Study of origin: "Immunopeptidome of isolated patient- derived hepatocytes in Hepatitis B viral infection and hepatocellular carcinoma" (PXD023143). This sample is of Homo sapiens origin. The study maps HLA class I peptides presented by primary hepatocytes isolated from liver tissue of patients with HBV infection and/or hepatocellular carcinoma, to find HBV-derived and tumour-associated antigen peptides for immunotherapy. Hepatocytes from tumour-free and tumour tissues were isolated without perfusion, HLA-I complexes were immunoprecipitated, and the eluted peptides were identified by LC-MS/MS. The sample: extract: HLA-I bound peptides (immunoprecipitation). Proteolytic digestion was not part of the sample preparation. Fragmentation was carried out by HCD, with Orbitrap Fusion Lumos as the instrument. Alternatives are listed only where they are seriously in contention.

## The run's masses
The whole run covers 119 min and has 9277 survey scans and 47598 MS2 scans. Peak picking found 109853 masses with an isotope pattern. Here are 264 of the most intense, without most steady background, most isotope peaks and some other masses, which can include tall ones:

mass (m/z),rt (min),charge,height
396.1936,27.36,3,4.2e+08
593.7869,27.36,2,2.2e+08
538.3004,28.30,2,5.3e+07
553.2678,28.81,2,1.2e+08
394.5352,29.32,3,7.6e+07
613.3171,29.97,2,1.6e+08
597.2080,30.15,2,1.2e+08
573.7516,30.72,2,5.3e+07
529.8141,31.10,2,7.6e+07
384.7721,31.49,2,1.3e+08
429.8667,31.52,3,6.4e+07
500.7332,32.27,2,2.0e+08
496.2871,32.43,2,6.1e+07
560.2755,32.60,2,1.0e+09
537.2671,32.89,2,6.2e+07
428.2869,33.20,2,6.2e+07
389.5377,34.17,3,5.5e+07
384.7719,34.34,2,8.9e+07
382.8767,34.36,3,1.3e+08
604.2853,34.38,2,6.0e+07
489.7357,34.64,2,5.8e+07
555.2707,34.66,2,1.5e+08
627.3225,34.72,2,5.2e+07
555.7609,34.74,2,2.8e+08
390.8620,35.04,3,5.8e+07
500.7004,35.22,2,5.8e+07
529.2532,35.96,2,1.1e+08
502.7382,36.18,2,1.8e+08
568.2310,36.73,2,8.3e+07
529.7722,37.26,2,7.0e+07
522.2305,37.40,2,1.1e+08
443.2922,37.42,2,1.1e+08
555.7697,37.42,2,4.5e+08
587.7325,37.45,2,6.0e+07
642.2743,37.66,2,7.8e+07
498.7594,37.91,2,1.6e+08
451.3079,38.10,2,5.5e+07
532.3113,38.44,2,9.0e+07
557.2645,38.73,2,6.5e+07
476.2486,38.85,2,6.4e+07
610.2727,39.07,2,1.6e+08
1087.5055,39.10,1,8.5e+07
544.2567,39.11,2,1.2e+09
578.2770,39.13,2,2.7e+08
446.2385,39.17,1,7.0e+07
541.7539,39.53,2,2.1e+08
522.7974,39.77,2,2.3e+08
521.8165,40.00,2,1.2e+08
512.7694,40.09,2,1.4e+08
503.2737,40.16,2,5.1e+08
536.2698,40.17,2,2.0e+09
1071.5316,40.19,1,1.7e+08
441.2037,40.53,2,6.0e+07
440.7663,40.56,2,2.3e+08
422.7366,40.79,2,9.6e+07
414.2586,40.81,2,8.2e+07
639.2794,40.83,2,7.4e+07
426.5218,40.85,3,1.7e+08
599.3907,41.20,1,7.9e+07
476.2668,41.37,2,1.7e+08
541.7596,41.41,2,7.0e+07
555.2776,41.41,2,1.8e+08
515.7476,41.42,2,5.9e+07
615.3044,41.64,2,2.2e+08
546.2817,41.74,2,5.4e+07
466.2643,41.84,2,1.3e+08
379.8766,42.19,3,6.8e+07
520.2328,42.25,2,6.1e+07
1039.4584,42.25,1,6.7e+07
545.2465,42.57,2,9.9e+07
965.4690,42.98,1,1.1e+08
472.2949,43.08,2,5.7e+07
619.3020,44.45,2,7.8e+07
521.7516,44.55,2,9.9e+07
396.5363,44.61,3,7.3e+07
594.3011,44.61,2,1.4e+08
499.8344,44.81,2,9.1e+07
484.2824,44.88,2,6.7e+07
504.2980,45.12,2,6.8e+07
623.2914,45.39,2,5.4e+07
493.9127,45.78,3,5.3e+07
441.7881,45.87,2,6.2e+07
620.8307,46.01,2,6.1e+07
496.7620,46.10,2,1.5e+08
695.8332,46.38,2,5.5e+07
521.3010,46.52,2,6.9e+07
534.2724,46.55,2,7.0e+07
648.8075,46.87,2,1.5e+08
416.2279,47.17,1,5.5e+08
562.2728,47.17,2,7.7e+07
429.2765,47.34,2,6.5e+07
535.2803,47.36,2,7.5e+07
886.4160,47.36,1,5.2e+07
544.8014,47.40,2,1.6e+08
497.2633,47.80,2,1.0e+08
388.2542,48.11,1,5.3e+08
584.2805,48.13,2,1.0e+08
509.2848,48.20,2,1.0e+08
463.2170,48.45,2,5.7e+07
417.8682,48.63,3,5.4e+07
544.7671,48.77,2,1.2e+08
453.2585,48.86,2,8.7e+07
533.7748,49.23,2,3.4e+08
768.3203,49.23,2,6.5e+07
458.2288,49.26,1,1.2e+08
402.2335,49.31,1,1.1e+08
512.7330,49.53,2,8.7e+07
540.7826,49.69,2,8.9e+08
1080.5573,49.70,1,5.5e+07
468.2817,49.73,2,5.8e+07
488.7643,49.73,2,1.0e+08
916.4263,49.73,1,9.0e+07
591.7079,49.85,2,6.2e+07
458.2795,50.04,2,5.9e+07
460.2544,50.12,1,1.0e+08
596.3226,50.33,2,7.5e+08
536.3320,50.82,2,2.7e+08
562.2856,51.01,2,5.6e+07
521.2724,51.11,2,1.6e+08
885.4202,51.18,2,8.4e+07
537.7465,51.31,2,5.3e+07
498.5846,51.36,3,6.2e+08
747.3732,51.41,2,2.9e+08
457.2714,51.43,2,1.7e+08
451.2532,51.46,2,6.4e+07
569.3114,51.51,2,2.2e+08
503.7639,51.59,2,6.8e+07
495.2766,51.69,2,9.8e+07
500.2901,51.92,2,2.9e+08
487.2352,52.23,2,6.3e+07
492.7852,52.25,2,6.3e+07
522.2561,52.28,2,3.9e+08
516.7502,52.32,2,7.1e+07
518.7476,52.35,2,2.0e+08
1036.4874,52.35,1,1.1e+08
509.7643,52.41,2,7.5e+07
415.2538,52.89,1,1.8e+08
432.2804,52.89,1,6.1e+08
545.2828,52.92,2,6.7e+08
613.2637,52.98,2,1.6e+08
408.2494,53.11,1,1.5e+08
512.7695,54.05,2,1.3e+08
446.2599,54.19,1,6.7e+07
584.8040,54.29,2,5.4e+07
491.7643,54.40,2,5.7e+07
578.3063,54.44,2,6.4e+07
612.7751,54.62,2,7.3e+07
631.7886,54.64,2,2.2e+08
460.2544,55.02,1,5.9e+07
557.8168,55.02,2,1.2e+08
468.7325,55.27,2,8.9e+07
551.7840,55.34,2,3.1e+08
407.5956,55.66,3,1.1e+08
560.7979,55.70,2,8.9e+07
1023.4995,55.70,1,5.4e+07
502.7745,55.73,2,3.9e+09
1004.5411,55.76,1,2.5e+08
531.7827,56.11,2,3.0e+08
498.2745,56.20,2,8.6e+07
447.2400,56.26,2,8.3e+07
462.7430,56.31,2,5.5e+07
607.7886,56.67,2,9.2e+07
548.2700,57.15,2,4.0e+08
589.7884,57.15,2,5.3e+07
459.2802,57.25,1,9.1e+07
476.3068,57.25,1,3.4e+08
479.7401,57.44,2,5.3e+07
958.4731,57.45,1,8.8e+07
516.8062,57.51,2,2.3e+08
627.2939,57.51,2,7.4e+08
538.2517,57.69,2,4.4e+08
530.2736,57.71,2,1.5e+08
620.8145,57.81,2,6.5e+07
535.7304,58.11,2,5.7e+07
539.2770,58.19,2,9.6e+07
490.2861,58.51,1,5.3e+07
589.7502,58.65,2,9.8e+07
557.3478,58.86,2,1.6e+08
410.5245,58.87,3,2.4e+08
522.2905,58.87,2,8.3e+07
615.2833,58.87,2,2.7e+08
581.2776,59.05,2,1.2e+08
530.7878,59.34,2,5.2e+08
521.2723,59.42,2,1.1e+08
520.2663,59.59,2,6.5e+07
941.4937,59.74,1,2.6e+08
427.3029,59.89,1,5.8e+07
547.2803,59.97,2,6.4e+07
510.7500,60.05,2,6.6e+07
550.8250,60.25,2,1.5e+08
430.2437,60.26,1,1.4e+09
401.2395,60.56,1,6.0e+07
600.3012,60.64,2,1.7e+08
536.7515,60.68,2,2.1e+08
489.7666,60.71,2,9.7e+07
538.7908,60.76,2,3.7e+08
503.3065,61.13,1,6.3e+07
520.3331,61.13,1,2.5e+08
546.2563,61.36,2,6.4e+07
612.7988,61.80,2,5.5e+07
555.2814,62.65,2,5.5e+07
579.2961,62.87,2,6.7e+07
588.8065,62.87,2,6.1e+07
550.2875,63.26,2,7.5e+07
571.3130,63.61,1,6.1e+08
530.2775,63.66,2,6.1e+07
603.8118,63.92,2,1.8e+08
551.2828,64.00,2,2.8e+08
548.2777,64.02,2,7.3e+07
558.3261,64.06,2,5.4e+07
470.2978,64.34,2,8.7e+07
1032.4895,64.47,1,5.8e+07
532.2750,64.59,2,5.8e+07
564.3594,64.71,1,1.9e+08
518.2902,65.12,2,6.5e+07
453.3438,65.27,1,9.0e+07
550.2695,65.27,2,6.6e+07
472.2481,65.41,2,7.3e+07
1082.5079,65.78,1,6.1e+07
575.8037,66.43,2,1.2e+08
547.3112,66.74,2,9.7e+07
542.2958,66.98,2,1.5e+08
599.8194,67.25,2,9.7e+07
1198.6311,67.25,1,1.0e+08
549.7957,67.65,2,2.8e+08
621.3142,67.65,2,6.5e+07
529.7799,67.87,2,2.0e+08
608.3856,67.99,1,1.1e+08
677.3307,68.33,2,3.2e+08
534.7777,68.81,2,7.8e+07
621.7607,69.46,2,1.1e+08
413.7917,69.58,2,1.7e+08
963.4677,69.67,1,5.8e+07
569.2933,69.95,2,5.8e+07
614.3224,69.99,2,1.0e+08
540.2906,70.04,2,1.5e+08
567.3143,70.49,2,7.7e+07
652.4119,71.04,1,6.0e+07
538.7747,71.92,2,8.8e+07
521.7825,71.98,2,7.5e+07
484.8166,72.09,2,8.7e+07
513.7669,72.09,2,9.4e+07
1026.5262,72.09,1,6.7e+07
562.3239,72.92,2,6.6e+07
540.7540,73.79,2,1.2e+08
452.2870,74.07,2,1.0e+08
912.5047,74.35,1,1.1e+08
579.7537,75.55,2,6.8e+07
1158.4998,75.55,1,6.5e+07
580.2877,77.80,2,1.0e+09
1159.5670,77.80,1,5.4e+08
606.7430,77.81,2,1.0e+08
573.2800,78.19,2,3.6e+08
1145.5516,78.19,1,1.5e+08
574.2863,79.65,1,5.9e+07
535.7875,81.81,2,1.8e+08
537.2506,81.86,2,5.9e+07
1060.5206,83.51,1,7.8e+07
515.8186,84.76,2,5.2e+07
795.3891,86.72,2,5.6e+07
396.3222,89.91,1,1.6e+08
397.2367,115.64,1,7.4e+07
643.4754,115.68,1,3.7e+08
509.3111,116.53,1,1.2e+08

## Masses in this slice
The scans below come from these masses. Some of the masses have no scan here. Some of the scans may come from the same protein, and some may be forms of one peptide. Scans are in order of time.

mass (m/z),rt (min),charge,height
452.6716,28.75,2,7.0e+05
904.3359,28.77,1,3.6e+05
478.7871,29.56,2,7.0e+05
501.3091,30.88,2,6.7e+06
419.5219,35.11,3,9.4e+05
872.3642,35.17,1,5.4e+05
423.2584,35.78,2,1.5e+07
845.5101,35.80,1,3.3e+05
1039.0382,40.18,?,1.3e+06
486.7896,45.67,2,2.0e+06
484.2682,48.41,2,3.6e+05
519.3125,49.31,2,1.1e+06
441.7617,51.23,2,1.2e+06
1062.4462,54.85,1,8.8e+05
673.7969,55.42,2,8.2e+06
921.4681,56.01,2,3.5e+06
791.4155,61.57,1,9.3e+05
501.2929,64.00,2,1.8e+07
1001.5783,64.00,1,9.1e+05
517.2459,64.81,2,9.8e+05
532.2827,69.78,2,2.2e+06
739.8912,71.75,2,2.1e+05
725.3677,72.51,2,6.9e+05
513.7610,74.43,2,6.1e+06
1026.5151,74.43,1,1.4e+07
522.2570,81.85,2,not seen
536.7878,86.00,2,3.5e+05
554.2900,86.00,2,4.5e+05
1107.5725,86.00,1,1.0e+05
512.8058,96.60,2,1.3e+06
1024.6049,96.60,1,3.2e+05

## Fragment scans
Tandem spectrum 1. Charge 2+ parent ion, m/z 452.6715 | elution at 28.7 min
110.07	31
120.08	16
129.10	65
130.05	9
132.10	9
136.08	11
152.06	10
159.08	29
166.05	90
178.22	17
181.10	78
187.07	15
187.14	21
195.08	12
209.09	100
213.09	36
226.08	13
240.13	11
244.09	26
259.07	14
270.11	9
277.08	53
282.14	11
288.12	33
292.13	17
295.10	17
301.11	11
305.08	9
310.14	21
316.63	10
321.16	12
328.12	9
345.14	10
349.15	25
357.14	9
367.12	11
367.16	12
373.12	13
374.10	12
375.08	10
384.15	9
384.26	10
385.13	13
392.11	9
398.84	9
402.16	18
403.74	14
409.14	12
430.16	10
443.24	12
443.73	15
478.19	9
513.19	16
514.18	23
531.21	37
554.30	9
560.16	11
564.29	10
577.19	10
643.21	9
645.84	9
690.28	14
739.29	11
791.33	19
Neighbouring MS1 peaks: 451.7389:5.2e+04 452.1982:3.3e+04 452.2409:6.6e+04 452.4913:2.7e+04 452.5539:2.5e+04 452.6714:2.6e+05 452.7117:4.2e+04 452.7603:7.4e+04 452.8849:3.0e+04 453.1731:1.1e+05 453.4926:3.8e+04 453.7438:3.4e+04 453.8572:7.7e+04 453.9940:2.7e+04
Marked peaks:
166.05  y1
295.10  y2
409.14  y3
209.09  b2
310.14  b3
367.16  b4
739.29  b7
277.08  y2-H2O
345.14  y3-CH4SO
392.11  y3-NH3
531.21  y5-CH4SO
577.19  y5-H2O
292.13  b3-H2O
349.15  b4-H2O
478.19  b5-H2O
181.10  a2
282.14  a3
270.11  TGE-H2O internal
288.12  TGE internal
301.11  GEN internal
402.16  TGEN internal
430.16  GENE internal
Assignment: (pyro)-QPTGENEM(ox) (99%)
Protein: Thioredoxin-interacting protein (TXNIP, Q9H3M7)

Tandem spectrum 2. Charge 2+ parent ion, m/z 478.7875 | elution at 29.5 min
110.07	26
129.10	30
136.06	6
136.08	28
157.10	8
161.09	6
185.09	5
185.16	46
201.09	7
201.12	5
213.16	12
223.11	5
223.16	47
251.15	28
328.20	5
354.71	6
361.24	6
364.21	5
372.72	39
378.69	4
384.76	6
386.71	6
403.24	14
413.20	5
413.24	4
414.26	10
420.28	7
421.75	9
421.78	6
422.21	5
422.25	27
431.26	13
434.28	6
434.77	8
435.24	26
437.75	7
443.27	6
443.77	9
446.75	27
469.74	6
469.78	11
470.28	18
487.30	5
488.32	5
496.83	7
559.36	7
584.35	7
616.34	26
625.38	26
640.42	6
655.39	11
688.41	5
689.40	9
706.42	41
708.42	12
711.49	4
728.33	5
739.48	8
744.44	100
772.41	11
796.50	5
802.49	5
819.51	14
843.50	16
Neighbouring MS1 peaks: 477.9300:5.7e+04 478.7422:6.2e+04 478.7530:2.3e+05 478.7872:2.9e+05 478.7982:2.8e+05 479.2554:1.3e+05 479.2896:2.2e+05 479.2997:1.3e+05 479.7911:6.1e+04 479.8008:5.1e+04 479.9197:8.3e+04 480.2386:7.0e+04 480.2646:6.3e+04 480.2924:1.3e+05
Marked peaks:
488.32  y4
559.36  y5
706.42  y6
819.51  y7
251.15  b2
413.24  b7(2+)
201.12  y2-H2O
688.41  y6-H2O
689.40  y6-NH3
802.49  y7-NH3
223.16  a2
469.78  precursor-H2O(2+)
470.28  precursor-NH3(2+)
110.07  H immonium
Assignment: HLFALRSL (80%); or HIFKKNGL (10%)
More than one peptide fits the precursor and some of the fragments.

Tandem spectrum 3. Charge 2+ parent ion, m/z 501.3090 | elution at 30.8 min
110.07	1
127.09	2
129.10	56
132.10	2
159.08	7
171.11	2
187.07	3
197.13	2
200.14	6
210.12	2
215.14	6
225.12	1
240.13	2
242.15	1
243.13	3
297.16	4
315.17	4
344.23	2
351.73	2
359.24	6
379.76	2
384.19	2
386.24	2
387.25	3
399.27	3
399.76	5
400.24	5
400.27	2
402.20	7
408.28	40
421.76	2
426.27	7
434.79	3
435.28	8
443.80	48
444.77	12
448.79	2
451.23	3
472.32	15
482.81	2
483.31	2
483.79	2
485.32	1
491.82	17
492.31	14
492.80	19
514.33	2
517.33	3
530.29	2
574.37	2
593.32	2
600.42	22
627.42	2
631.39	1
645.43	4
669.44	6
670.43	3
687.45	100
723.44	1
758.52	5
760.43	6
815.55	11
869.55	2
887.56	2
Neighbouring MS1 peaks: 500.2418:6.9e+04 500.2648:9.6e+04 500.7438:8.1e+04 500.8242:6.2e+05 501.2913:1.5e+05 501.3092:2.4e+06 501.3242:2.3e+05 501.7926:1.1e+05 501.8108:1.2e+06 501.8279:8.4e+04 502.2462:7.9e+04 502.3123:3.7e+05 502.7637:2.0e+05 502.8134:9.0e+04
Marked peaks:
132.10  y1
359.24  y3
472.32  y4
600.42  y5
687.45  y6
344.23  y6(2+)
815.55  y7
408.28  y7(2+)
443.80  y8(2+)
187.07  b2
315.17  b3
402.20  b4
530.29  b5
400.24  b7(2+)
669.44  y6-H2O
670.43  y6-NH3
399.27  y7-H2O(2+)
399.76  y7-NH3(2+)
434.79  y8-H2O(2+)
297.16  b3-H2O
384.19  b4-H2O
159.08  a2
492.80  precursor-NH3(2+)
200.14  AK internal
485.32  SKIR internal
Assignment: DAKSKIRAL (99%)
Protein: Heat shock protein 105 kDa (HSPH1, Q92598)

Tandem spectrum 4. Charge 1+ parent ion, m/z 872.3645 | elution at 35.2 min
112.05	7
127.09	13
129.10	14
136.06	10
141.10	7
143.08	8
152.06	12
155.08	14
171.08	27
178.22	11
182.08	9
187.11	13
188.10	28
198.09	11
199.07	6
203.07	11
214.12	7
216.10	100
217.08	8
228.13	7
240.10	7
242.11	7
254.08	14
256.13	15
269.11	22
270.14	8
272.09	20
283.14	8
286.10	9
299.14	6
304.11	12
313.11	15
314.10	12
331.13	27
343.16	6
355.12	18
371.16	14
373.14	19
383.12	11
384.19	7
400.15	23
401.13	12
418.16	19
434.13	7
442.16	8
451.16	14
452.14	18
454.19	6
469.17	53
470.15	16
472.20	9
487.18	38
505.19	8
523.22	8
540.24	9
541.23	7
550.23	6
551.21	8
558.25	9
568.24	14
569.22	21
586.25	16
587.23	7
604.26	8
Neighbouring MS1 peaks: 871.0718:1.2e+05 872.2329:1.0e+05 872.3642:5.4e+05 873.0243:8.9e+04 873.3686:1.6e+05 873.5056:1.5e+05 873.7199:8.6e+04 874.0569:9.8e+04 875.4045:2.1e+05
Marked peaks:
182.08  y1
269.11  y2
216.10  b2
331.13  b3
418.16  b4
505.19  b5
604.26  b6
400.15  b4-H2O
401.13  b4-NH3
487.18  b5-H2O
586.25  b6-H2O
587.23  b6-NH3
188.10  a2
286.10  TDS-H2O internal
304.11  TDS internal
Assignment: NTDSSVSY (99%)
Protein: Cell division cycle protein 27 homolog (CDC27, P30260)

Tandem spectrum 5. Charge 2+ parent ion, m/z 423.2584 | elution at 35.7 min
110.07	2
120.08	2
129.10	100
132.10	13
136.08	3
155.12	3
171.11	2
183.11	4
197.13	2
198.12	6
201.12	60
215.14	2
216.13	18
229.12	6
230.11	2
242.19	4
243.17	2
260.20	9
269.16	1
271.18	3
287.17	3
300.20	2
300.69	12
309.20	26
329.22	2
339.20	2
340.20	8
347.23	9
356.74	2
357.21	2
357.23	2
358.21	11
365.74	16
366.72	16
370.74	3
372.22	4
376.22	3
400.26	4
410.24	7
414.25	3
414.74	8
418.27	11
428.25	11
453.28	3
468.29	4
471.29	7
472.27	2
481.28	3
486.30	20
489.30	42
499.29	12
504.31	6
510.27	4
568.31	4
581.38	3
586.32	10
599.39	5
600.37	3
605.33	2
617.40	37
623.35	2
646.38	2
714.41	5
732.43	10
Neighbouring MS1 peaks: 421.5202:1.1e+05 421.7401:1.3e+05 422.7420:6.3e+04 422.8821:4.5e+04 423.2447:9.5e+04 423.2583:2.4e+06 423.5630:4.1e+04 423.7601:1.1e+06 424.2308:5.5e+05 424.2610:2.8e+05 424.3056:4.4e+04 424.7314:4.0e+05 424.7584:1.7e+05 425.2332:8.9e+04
Marked peaks:
132.10  y1
260.20  y2
347.23  y3
418.27  y4
489.30  y5
617.40  y6
309.20  y6(2+)
365.74  y7(2+)
229.12  b2
357.21  b3
428.25  b4
499.29  b5
586.32  b6
714.41  b7
242.19  y2-H2O
243.17  y2-NH3
400.26  y4-H2O
471.29  y5-H2O
472.27  y5-NH3
599.39  y6-H2O
600.37  y6-NH3
300.20  y6-H2O(2+)
300.69  y6-NH3(2+)
356.74  y7-H2O(2+)
357.23  y7-NH3(2+)
339.20  b3-H2O
410.24  b4-H2O
481.28  b5-H2O
568.31  b6-H2O
201.12  a2
329.22  a3
414.25  precursor-H2O(2+)
414.74  precursor-NH3(2+)
198.12  SK-H2O internal
216.13  SK internal
230.11  AAS internal
269.16  ASK-H2O internal
271.18  KAA internal
287.17  ASK internal
358.21  KAAS internal
Assignment: DLKAASKL (99%)
Protein: DnaJ homolog subfamily C member 3 (DNAJC3, Q13217)

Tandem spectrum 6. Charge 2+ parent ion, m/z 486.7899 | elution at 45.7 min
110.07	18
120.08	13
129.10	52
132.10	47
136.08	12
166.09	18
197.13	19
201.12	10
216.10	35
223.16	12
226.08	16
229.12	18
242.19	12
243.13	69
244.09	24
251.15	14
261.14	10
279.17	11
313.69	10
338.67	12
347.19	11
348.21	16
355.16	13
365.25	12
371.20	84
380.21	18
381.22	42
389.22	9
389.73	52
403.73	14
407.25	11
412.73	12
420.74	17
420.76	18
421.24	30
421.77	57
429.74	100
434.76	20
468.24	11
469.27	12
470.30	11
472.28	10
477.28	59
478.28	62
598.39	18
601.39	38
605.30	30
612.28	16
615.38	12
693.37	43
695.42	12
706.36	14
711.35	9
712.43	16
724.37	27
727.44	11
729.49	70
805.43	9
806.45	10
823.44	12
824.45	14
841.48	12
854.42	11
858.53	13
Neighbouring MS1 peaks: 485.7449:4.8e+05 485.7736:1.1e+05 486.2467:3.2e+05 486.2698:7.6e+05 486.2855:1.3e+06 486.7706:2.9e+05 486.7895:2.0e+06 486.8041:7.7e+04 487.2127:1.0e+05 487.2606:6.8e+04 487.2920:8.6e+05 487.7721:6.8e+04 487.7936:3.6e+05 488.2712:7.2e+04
Marked peaks:
132.10  y1
261.14  y2
601.39  y5
729.49  y6
365.25  y6(2+)
858.53  y7
244.09  b2
712.43  b6
841.48  b7
421.24  b7(2+)
243.13  y2-H2O
470.30  y4-H2O
420.76  y7-H2O(2+)
226.08  b2-H2O
355.16  b3-NH3
468.24  b4-NH3
824.45  b7-NH3
412.73  b7-NH3(2+)
216.10  a2
478.28  precursor-NH3(2+)
Assignment: NEKLKVEL (98%)
Protein: E3 ubiquitin-protein ligase BRE1A (RNF20, Q5VTR2)

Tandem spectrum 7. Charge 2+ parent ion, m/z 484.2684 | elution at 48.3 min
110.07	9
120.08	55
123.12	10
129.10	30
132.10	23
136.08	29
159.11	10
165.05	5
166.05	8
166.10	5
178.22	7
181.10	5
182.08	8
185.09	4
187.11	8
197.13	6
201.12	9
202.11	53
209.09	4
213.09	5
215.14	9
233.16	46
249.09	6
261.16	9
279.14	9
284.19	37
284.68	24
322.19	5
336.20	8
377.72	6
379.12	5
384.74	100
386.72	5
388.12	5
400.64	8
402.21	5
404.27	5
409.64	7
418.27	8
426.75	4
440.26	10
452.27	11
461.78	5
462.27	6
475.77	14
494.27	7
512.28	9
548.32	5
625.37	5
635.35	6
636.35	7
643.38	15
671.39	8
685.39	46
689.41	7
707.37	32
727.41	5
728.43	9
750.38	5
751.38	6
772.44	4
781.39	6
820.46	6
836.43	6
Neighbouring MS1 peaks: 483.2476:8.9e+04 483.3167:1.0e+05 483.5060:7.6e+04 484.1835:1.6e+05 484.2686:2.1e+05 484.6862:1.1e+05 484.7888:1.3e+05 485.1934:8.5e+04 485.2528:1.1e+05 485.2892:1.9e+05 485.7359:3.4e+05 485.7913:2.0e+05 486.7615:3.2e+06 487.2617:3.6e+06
Marked peaks:
132.10  y1
279.14  y2
707.37  y6
820.46  y7
261.16  b2
836.43  b7
215.14  y2-CH4SO
643.38  y6-CH4SO
671.39  b6-H2O
336.20  b6-H2O(2+)
772.44  b7-CH4SO
233.16  a2
452.27  precursor-CH4SO(2+)
120.08  F immonium
Assignment: FLKQATM(ox)L (99%)
Protein: DNA-directed RNA polymerase I subunit RPA1 (POLR1A, O95602)

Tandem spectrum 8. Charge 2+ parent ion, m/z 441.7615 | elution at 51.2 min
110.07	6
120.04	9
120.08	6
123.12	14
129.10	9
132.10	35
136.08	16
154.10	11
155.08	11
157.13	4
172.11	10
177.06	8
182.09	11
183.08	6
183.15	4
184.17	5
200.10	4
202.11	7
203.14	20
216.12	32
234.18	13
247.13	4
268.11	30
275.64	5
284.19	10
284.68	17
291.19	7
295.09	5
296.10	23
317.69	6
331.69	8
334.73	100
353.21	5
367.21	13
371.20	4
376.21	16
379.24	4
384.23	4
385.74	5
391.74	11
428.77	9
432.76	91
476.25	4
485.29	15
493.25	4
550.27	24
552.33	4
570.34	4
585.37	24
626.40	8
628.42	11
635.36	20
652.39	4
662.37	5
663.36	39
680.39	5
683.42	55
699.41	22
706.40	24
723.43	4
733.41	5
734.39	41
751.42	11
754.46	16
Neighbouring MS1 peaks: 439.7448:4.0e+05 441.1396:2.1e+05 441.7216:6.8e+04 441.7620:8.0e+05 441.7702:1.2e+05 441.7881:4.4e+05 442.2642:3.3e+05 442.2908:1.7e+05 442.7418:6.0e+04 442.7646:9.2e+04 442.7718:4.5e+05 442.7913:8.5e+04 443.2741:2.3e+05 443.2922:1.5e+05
Marked peaks:
132.10  y1
203.14  y2
626.40  y6
683.42  y7
754.46  y8
200.10  b2
680.39  b7
751.42  b8
376.21  b8(2+)
182.09  b2-H2O
183.08  b2-NH3
493.25  b5-NH3
247.13  b5-NH3(2+)
550.27  b6-NH3
275.64  b6-NH3(2+)
662.37  b7-H2O
663.36  b7-NH3
331.69  b7-H2O(2+)
733.41  b8-H2O
734.39  b8-NH3
367.21  b8-H2O(2+)
172.11  a2
652.39  a7
723.43  a8
432.76  precursor-H2O(2+)
155.08  GP internal
Assignment: QAGPRGLAL (90%)
Protein: WD repeat-containing protein 18 (WDR18, Q9BV38)

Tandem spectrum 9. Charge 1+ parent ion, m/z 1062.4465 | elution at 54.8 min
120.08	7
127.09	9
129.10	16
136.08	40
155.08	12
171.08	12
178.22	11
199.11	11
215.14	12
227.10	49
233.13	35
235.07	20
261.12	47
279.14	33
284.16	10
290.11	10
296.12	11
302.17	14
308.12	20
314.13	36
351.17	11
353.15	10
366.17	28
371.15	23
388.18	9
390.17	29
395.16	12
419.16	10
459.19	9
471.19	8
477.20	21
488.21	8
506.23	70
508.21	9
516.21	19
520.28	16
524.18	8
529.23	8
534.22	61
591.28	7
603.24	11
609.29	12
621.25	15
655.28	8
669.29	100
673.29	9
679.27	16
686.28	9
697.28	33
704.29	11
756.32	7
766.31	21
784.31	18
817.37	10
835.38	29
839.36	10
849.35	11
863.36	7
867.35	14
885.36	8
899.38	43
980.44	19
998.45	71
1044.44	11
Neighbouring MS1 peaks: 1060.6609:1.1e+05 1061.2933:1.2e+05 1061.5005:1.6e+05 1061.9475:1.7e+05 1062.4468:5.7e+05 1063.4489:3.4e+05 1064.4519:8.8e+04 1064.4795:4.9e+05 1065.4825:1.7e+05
Marked peaks:
279.14  y2
366.17  y3
529.23  y4
673.29  y6
899.38  y8
261.12  b2
390.17  b3
477.20  b4
534.22  b5
697.28  b6
784.31  b7
215.14  y2-CH4SO
302.17  y3-CH4SO
609.29  y6-CH4SO
655.28  y6-H2O
835.38  y8-CH4SO
459.19  b4-H2O
516.21  b5-H2O
679.27  b6-H2O
766.31  b7-H2O
867.35  b8-CH4SO
233.13  a2
506.23  a5
669.29  a6
756.32  a7
998.45  precursor-CH4SO
1044.44  precursor-H2O
290.11  SGY-H2O internal
296.12  PES-H2O internal
308.12  SGY internal
314.13  PES internal
371.15  PESG internal
395.16  SGYS internal
621.25  PESGYS internal
136.08  Y immonium
Assignment: YPESGYSM(ox)L (99%)
Protein: V-type proton ATPase 116 kDa subunit a 1 (ATP6V0A1, Q93050)

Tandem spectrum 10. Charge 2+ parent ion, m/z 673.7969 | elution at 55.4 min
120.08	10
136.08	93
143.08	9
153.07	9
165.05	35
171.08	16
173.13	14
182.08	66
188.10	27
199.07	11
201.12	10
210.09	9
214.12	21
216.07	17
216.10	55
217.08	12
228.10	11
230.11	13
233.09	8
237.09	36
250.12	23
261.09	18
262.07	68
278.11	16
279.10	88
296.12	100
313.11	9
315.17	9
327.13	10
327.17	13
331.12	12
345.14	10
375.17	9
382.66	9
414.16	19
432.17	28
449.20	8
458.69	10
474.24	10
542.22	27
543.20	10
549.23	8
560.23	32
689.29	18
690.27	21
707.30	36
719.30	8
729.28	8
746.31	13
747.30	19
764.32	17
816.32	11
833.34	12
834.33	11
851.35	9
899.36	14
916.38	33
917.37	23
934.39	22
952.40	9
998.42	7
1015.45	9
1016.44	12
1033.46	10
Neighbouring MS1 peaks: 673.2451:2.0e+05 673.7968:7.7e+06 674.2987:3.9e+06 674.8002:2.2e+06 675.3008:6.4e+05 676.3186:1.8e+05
Marked peaks:
182.08  y1
296.12  y2
216.10  b2
331.12  b3
432.17  b4
560.23  b5
707.30  b6
764.32  b7
851.35  b8
952.40  b9
278.11  y2-H2O
279.10  y2-NH3
199.07  b2-NH3
313.11  b3-H2O
414.16  b4-H2O
542.22  b5-H2O
543.20  b5-NH3
689.29  b6-H2O
690.27  b6-NH3
746.31  b7-H2O
747.30  b7-NH3
833.34  b8-H2O
834.33  b8-NH3
934.39  b9-H2O
1033.46  b10-H2O
188.10  a2
173.13  TV-CO internal
201.12  TV internal
214.12  VN internal
217.08  TD internal
230.11  TQ internal
315.17  TVN internal
327.13  DTQ-H2O internal
345.14  DTQ internal
120.08  F immonium
136.08  Y immonium
Assignment: NTDTQFGSTVNY (99%)
Protein: Complement receptor type 1 (CR1, P17927)

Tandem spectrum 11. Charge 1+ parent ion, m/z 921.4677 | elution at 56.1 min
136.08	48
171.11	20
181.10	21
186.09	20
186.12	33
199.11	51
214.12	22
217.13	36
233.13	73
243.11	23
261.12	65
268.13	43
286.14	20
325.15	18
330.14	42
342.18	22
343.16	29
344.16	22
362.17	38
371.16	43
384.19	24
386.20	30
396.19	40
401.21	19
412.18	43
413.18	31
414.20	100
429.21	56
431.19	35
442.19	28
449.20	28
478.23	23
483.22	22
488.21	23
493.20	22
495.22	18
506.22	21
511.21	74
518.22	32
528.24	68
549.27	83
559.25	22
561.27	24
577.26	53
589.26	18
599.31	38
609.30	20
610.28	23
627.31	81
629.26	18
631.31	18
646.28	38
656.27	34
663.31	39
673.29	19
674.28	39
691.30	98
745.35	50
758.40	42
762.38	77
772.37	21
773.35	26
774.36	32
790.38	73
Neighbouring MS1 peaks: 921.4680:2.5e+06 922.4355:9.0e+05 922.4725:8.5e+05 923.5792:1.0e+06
Marked peaks:
758.40  y8
261.12  b2
362.17  b3
449.20  b4
506.22  b5
577.26  b6
691.30  b7
790.38  b8
431.19  b4-H2O
488.21  b5-H2O
559.25  b6-H2O
673.29  b7-H2O
674.28  b7-NH3
772.37  b8-H2O
773.35  b8-NH3
233.13  a2
478.23  a5
549.27  a6
663.31  a7
762.38  a8
243.11  GAN internal
268.13  PTS-H2O internal
286.14  PTS internal
330.14  SGAN internal
342.18  GANV internal
343.16  PTSG internal
414.20  PTSGA internal
528.24  PTSGAN internal
136.08  Y immonium
Assignment: YPTSGANVL (99%)
Protein: SH3 domain-containing protein 19 (SH3D19, Q5HYK7)

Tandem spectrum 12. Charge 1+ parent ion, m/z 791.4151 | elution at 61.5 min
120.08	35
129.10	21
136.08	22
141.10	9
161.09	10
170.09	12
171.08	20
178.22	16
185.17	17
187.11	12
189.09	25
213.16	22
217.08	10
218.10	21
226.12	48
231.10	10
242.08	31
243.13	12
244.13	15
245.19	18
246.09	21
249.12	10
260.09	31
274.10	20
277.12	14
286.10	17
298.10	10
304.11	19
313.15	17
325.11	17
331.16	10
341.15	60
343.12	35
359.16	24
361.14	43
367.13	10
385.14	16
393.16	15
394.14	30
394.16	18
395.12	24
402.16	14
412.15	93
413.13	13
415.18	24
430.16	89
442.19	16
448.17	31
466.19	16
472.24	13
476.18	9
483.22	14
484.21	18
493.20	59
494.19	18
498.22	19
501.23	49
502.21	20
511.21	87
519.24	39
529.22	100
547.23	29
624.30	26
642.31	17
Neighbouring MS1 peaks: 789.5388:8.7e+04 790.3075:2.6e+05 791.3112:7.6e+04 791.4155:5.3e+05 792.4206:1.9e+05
Marked peaks:
245.19  y2
189.09  b2
304.11  b3
361.14  b4
448.17  b5
547.23  b6
343.12  b4-H2O
430.16  b5-H2O
529.22  b6-H2O
642.31  b7-H2O
161.09  a2
519.24  a6
226.12  GSV-H2O internal
242.08  DGS-H2O internal
244.13  GSV internal
260.09  DGS internal
274.10  TDG internal
359.16  DGSV internal
Assignment: STDGSVLL (90%)
Protein: WD repeat-containing protein 18 (WDR18, Q9BV38)

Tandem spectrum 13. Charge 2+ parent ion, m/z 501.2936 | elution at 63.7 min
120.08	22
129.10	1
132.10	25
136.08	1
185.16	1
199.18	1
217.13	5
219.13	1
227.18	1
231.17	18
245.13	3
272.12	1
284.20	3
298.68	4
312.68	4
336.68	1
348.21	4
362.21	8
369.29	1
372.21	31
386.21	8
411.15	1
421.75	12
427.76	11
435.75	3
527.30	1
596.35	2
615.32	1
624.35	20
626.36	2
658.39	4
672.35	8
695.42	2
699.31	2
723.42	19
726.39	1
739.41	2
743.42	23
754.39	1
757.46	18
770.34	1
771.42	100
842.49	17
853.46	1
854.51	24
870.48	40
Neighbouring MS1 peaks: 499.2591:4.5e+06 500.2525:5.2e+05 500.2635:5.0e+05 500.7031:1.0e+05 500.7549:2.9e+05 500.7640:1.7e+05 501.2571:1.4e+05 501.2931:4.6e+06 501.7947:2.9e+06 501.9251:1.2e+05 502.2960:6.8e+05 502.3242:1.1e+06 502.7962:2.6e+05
Marked peaks:
132.10  y1
231.17  y2
658.39  y6
757.46  y7
854.51  y8
427.76  y8(2+)
245.13  b2
615.32  b5
672.35  b6
336.68  b6(2+)
771.42  b7
386.21  b7(2+)
870.48  b8
435.75  b8(2+)
754.39  b7-NH3
853.46  b8-NH3
217.13  a2
743.42  a7
842.49  a8
272.12  DGV internal
624.35  PVRDGV internal
120.08  F immonium
Assignment: FPVRDGVVL (99%)
Protein: Zinc finger MIZ domain-containing protein 2 (ZMIZ2, Q8NF64) (or a close relative)

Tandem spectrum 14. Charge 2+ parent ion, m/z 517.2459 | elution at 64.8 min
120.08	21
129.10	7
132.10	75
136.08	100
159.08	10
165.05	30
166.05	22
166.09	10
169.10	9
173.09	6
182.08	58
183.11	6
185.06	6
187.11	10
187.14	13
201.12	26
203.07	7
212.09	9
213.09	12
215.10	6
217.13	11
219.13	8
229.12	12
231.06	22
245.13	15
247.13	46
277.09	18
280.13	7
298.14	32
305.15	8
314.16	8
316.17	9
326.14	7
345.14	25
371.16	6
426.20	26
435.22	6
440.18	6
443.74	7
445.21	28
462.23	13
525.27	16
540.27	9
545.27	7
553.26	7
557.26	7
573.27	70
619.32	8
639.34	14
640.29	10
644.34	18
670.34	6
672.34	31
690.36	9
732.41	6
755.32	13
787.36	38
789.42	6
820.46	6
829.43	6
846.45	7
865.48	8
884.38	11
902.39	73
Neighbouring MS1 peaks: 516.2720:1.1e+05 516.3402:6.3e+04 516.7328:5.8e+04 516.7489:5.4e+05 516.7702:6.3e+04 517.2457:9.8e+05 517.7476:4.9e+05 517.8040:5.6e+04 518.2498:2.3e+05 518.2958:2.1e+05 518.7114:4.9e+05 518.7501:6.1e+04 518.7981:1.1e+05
Marked peaks:
132.10  y1
247.13  y2
245.13  b2
316.17  b3
445.21  b4
573.27  b5
672.34  b6
787.36  b7
902.39  b8
229.12  y2-H2O
884.38  b8-H2O
217.13  a2
545.27  a5
644.34  a6
280.13  PAE-H2O internal
298.14  PAE internal
426.20  PAEQ internal
525.27  PAEQV internal
640.29  PAEQVD internal
120.08  F immonium
Assignment: FPAEQVDDL (95%)
Protein: SH3 domain-containing protein 19 (SH3D19, Q5HYK7)

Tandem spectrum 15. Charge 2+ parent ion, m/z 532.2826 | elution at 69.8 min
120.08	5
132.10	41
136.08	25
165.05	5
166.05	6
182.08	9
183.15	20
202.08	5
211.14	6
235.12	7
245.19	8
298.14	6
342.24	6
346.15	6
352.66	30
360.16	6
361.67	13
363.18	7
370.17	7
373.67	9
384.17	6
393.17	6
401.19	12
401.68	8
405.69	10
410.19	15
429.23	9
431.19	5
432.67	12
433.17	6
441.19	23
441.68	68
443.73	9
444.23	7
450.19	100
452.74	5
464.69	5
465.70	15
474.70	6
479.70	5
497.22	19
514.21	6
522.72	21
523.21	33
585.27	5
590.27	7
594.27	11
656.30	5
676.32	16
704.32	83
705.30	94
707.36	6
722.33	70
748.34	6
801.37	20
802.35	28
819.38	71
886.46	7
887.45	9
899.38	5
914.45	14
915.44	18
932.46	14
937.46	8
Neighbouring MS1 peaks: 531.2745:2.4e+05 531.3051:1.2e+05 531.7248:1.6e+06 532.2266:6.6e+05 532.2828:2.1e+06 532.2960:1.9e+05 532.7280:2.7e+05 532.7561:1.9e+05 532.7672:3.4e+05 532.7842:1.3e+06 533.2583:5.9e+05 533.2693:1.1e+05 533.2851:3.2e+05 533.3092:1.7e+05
Marked peaks:
132.10  y1
245.19  y2
342.24  y3
363.18  b3
722.33  b6
361.67  b6(2+)
819.38  b7
410.19  b7(2+)
932.46  b8
346.15  b3-NH3
590.27  b5-NH3
704.32  b6-H2O
705.30  b6-NH3
352.66  b6-H2O(2+)
801.37  b7-H2O
802.35  b7-NH3
401.19  b7-H2O(2+)
401.68  b7-NH3(2+)
914.45  b8-H2O
915.44  b8-NH3
183.15  PI-CO internal
211.14  PI internal
235.12  PH internal
360.16  PFD internal
497.22  HPFD internal
594.27  PHPFD internal
120.08  F immonium
Assignment: QPHPFDPIL (60%); or QHPPFDPLL (35%)
More than one peptide fits the precursor and some of the fragments.
Protein: DDB1- and CUL4-associated factor 6 (DCAF6, Q58WW2), if the peptide is right

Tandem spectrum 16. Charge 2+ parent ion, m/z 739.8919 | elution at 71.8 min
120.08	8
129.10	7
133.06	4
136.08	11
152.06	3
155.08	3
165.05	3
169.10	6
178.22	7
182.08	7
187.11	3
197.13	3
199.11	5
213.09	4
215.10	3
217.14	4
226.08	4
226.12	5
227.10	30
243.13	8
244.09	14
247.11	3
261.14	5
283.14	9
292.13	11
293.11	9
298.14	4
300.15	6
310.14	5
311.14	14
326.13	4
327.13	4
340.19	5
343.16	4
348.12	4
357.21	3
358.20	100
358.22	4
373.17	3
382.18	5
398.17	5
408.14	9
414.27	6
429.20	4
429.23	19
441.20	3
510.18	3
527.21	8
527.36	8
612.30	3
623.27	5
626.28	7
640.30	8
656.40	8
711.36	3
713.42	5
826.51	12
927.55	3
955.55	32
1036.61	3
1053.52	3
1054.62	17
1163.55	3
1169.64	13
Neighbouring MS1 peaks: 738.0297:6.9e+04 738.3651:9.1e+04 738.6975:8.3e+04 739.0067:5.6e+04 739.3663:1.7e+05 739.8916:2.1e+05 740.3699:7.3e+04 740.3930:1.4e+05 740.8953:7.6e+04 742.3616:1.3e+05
Marked peaks:
182.08  y1
310.14  y2
414.27  b4
527.36  b5
656.40  b6
713.42  b7
357.21  b7(2+)
826.51  b8
955.55  b9
1054.62  b10
1169.64  b11
292.13  y2-H2O
293.11  y2-NH3
408.14  y3-NH3
1036.61  b10-H2O
927.55  a9
300.15  LEG internal
343.16  VDQ internal
429.20  EGLE internal
136.08  Y immonium
Assignment: KTALLEGLEVDQY (99%)
Protein: Zinc finger MIZ domain-containing protein 2 (ZMIZ2, Q8NF64) (or a close relative)

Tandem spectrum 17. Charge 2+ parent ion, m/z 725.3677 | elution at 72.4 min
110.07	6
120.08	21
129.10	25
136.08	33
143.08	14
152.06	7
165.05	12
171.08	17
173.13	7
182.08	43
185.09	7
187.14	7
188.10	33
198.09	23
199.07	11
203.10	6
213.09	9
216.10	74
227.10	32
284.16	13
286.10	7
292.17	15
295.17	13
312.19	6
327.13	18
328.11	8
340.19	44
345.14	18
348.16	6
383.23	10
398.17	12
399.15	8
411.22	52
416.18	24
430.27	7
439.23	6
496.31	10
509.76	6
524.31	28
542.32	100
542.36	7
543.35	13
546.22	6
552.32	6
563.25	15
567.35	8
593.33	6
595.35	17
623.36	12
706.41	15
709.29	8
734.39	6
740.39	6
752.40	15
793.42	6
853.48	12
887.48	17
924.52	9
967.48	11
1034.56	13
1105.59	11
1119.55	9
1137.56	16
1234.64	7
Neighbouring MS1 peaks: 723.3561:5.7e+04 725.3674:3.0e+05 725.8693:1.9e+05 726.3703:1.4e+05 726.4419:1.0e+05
Marked peaks:
182.08  y1
295.17  y2
887.48  y7
1034.56  y8
1105.59  y9
1234.64  y10
216.10  b2
345.14  b3
416.18  b4
563.25  b5
967.48  b8
706.41  y6-H2O
198.09  b2-H2O
199.07  b2-NH3
327.13  b3-H2O
328.11  b3-NH3
398.17  b4-H2O
399.15  b4-NH3
546.22  b5-NH3
1137.56  b10-H2O
188.10  a2
292.17  YK internal
348.16  EAF internal
430.27  KIST internal
439.23  FYK internal
552.32  FYKI internal
120.08  F immonium
136.08  Y immonium
Assignment: NTEAFYKISTLY (99%)
Protein: DnaJ homolog subfamily C member 3 (DNAJC3, Q13217)

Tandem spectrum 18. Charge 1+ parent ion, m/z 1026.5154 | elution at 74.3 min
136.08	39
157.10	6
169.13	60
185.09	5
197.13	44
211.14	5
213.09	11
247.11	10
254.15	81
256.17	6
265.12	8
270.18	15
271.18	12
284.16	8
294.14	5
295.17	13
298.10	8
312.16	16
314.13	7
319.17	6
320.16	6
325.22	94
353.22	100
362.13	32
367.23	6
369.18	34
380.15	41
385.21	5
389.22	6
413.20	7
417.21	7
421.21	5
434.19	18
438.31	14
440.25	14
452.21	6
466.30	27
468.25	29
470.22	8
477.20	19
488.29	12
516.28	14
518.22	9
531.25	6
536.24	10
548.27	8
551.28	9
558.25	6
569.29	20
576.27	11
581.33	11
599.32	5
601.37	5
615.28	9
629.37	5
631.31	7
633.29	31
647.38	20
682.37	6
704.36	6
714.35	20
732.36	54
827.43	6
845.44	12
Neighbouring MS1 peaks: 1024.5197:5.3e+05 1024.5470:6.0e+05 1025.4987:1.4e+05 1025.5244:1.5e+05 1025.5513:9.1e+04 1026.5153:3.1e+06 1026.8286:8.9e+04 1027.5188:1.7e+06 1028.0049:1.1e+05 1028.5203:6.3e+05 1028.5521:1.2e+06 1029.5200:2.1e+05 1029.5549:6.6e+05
Marked peaks:
295.17  y2
647.38  y6
265.12  b2
380.15  b3
477.20  b4
576.27  b5
633.29  b6
732.36  b7
845.44  b8
558.25  b5-H2O
615.28  b6-H2O
714.35  b7-H2O
827.43  b8-H2O
548.27  a5
704.36  a7
254.15  PVG internal
256.17  VGV internal
270.18  GVL internal
312.16  DPV internal
314.13  TDP internal
353.22  PVGV internal
369.18  DPVG internal
413.20  TDPV internal
466.30  PVGVL internal
136.08  Y immonium
Assignment: YTDPVGVLY (99%)
Protein: Phosphatidylcholine-sterol acyltransferase (LCAT, P04180)

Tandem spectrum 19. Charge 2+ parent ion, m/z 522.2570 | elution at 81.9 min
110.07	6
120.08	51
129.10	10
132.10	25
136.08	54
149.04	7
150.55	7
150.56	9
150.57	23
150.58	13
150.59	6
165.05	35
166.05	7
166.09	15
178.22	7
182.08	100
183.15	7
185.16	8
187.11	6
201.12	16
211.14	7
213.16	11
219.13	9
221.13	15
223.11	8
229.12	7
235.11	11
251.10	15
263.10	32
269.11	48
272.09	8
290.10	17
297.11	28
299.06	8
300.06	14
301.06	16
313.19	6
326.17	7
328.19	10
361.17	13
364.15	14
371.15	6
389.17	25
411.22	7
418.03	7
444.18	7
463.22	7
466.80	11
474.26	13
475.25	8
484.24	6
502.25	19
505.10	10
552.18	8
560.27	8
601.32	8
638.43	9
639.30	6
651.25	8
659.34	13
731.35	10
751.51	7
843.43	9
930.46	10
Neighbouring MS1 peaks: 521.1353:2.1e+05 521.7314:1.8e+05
Marked peaks: none
Assignment: no confident match

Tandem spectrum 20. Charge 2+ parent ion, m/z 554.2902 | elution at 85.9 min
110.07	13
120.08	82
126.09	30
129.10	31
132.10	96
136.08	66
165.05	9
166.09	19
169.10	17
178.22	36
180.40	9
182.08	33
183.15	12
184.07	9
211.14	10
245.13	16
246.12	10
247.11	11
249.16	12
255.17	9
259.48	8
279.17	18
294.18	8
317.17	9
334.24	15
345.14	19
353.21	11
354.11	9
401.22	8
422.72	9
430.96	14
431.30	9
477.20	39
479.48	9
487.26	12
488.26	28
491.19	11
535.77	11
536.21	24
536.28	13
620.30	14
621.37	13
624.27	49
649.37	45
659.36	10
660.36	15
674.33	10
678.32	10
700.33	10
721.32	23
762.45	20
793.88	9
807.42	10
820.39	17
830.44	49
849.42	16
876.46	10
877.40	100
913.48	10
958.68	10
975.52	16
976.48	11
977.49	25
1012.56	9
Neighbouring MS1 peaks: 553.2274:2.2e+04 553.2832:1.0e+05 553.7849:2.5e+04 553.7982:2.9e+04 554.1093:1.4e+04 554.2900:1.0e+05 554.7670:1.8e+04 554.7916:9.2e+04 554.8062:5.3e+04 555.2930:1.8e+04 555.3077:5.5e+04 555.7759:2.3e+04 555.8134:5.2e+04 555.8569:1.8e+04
Marked peaks:
132.10  y1
245.13  b2
624.27  b5
721.32  b6
820.39  b7
877.40  b8
976.48  b9
849.42  a8
477.20  PYTD internal
120.08  F immonium
136.08  Y immonium
Assignment: FPYTDPVGVL (99%)
Protein: Phosphatidylcholine-sterol acyltransferase (LCAT, P04180)

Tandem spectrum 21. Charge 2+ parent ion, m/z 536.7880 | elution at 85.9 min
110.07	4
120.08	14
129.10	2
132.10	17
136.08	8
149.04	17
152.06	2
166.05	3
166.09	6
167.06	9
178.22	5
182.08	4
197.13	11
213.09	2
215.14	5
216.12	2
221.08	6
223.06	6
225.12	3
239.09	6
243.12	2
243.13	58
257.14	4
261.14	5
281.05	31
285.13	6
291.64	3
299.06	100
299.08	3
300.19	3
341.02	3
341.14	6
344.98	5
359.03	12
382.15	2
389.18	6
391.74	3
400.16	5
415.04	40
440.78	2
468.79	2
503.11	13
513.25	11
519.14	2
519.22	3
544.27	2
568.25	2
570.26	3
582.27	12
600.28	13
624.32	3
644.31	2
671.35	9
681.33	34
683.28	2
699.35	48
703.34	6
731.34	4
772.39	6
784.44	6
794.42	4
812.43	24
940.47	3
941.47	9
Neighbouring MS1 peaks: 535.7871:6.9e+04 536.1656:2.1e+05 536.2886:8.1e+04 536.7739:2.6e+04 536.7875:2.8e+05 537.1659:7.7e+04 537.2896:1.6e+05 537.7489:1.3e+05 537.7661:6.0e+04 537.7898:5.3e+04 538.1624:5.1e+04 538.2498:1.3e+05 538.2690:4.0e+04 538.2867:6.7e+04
Marked peaks:
132.10  y1
261.14  y2
285.13  b2
400.16  b3
513.25  b4
600.28  b5
699.35  b6
812.43  b7
941.47  b8
243.13  y2-H2O
382.15  b3-H2O
582.27  b5-H2O
291.64  b5-H2O(2+)
681.33  b6-H2O
794.42  b7-H2O
257.14  a2
671.35  a6
784.44  a7
300.19  LSV internal
110.07  H immonium
120.08  F immonium
Assignment: HFDLSVIEL (99%)
Protein: Cell division control protein 45 homolog (CDC45, O75419)

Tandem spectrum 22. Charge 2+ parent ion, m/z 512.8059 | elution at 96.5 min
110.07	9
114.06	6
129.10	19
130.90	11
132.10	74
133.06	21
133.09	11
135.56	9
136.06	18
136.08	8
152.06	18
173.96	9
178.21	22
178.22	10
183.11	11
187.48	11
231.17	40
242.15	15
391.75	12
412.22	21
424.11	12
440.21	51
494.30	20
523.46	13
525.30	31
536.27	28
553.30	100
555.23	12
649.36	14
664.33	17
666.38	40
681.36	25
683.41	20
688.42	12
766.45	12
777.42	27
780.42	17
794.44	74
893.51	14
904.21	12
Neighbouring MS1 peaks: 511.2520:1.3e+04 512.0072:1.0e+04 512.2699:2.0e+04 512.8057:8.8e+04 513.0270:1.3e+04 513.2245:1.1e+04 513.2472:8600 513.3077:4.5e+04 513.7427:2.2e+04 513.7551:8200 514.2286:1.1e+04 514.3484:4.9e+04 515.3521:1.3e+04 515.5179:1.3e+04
Marked peaks:
132.10  y1
231.17  y2
440.21  b4
553.30  b5
666.38  b6
794.44  b7
893.51  b8
536.27  b5-NH3
649.36  b6-NH3
777.42  b7-NH3
412.22  a4
525.30  a5
766.45  a7
242.15  LQ internal
681.36  PDNILQ internal
Assignment: LPDNILQVL (95%)
Protein: Neurobeachin-like protein 1 (NBEAL1, Q6ZS30)

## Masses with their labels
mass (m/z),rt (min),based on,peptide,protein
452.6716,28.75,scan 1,(pyro)-QPTGENEM(ox),TXNIP
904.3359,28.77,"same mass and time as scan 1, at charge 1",(pyro)-QPTGENEM(ox),TXNIP
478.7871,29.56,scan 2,HLFALRSL (uncertain),-
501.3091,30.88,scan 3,DAKSKIRAL,HSPH1
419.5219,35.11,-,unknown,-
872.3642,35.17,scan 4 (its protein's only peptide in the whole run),NTDSSVSY,CDC27 (rests on one peptide)
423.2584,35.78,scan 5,DLKAASKL,DNAJC3
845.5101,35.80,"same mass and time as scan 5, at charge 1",DLKAASKL,DNAJC3
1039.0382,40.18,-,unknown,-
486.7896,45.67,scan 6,NEKLKVEL,RNF20
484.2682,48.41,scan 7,FLKQATM(ox)L,POLR1A
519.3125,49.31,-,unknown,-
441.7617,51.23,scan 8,QAGPRGLAL,WDR18
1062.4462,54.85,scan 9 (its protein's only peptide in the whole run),YPESGYSM(ox)L,ATP6V0A1 (rests on one peptide)
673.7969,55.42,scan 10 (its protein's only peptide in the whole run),NTDTQFGSTVNY,CR1 (rests on one peptide)
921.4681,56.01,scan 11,YPTSGANVL,SH3D19
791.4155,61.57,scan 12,STDGSVLL,WDR18
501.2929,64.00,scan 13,FPVRDGVVL,ZMIZ2 (or a close relative)
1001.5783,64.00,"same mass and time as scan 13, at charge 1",FPVRDGVVL,ZMIZ2 (or a close relative)
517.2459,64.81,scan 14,FPAEQVDDL,SH3D19
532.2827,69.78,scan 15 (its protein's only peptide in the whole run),QPHPFDPIL (uncertain),"DCAF6, if the peptide is right (rests on one peptide)"
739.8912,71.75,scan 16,KTALLEGLEVDQY,ZMIZ2 (or a close relative)
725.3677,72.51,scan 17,NTEAFYKISTLY,DNAJC3
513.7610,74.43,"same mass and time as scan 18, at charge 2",YTDPVGVLY,LCAT
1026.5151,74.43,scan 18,YTDPVGVLY,LCAT
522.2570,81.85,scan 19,unknown,-
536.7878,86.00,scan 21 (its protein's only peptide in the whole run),HFDLSVIEL,CDC45 (rests on one peptide)
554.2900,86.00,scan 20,FPYTDPVGVL,LCAT
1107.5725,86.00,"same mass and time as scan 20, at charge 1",FPYTDPVGVL,LCAT
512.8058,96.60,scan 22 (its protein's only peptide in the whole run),LPDNILQVL,NBEAL1 (rests on one peptide)
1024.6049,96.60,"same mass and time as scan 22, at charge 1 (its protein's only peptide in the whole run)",LPDNILQVL,NBEAL1 (rests on one peptide)

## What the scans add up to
- Scans 5 and 17: 2 peptides of DnaJ homolog subfamily C member 3 (DNAJC3, Q13217). These scans cover residues 210-217 and 221-232 of its 504 residues.
- Scans 8 and 12: 2 peptides of WD repeat-containing protein 18 (WDR18, Q9BV38). These scans cover residues 38-46 and 278-285 of its 432 residues.
- Scans 11 and 14: 2 peptides of SH3 domain-containing protein 19 (SH3D19, Q5HYK7). These scans cover residues 506-514 and 631-639 of its 790 residues.
- Scans 13 and 16: 2 peptides of Zinc finger MIZ domain-containing protein 2 (ZMIZ2, Q8NF64). These scans cover residues 425-433 and 644-656 of its 920 residues. Each could also come from a close relative.
- Scans 18 and 20: 2 peptides of Phosphatidylcholine-sterol acyltransferase (LCAT, P04180). These scans cover residues 355-365 of its 440 residues.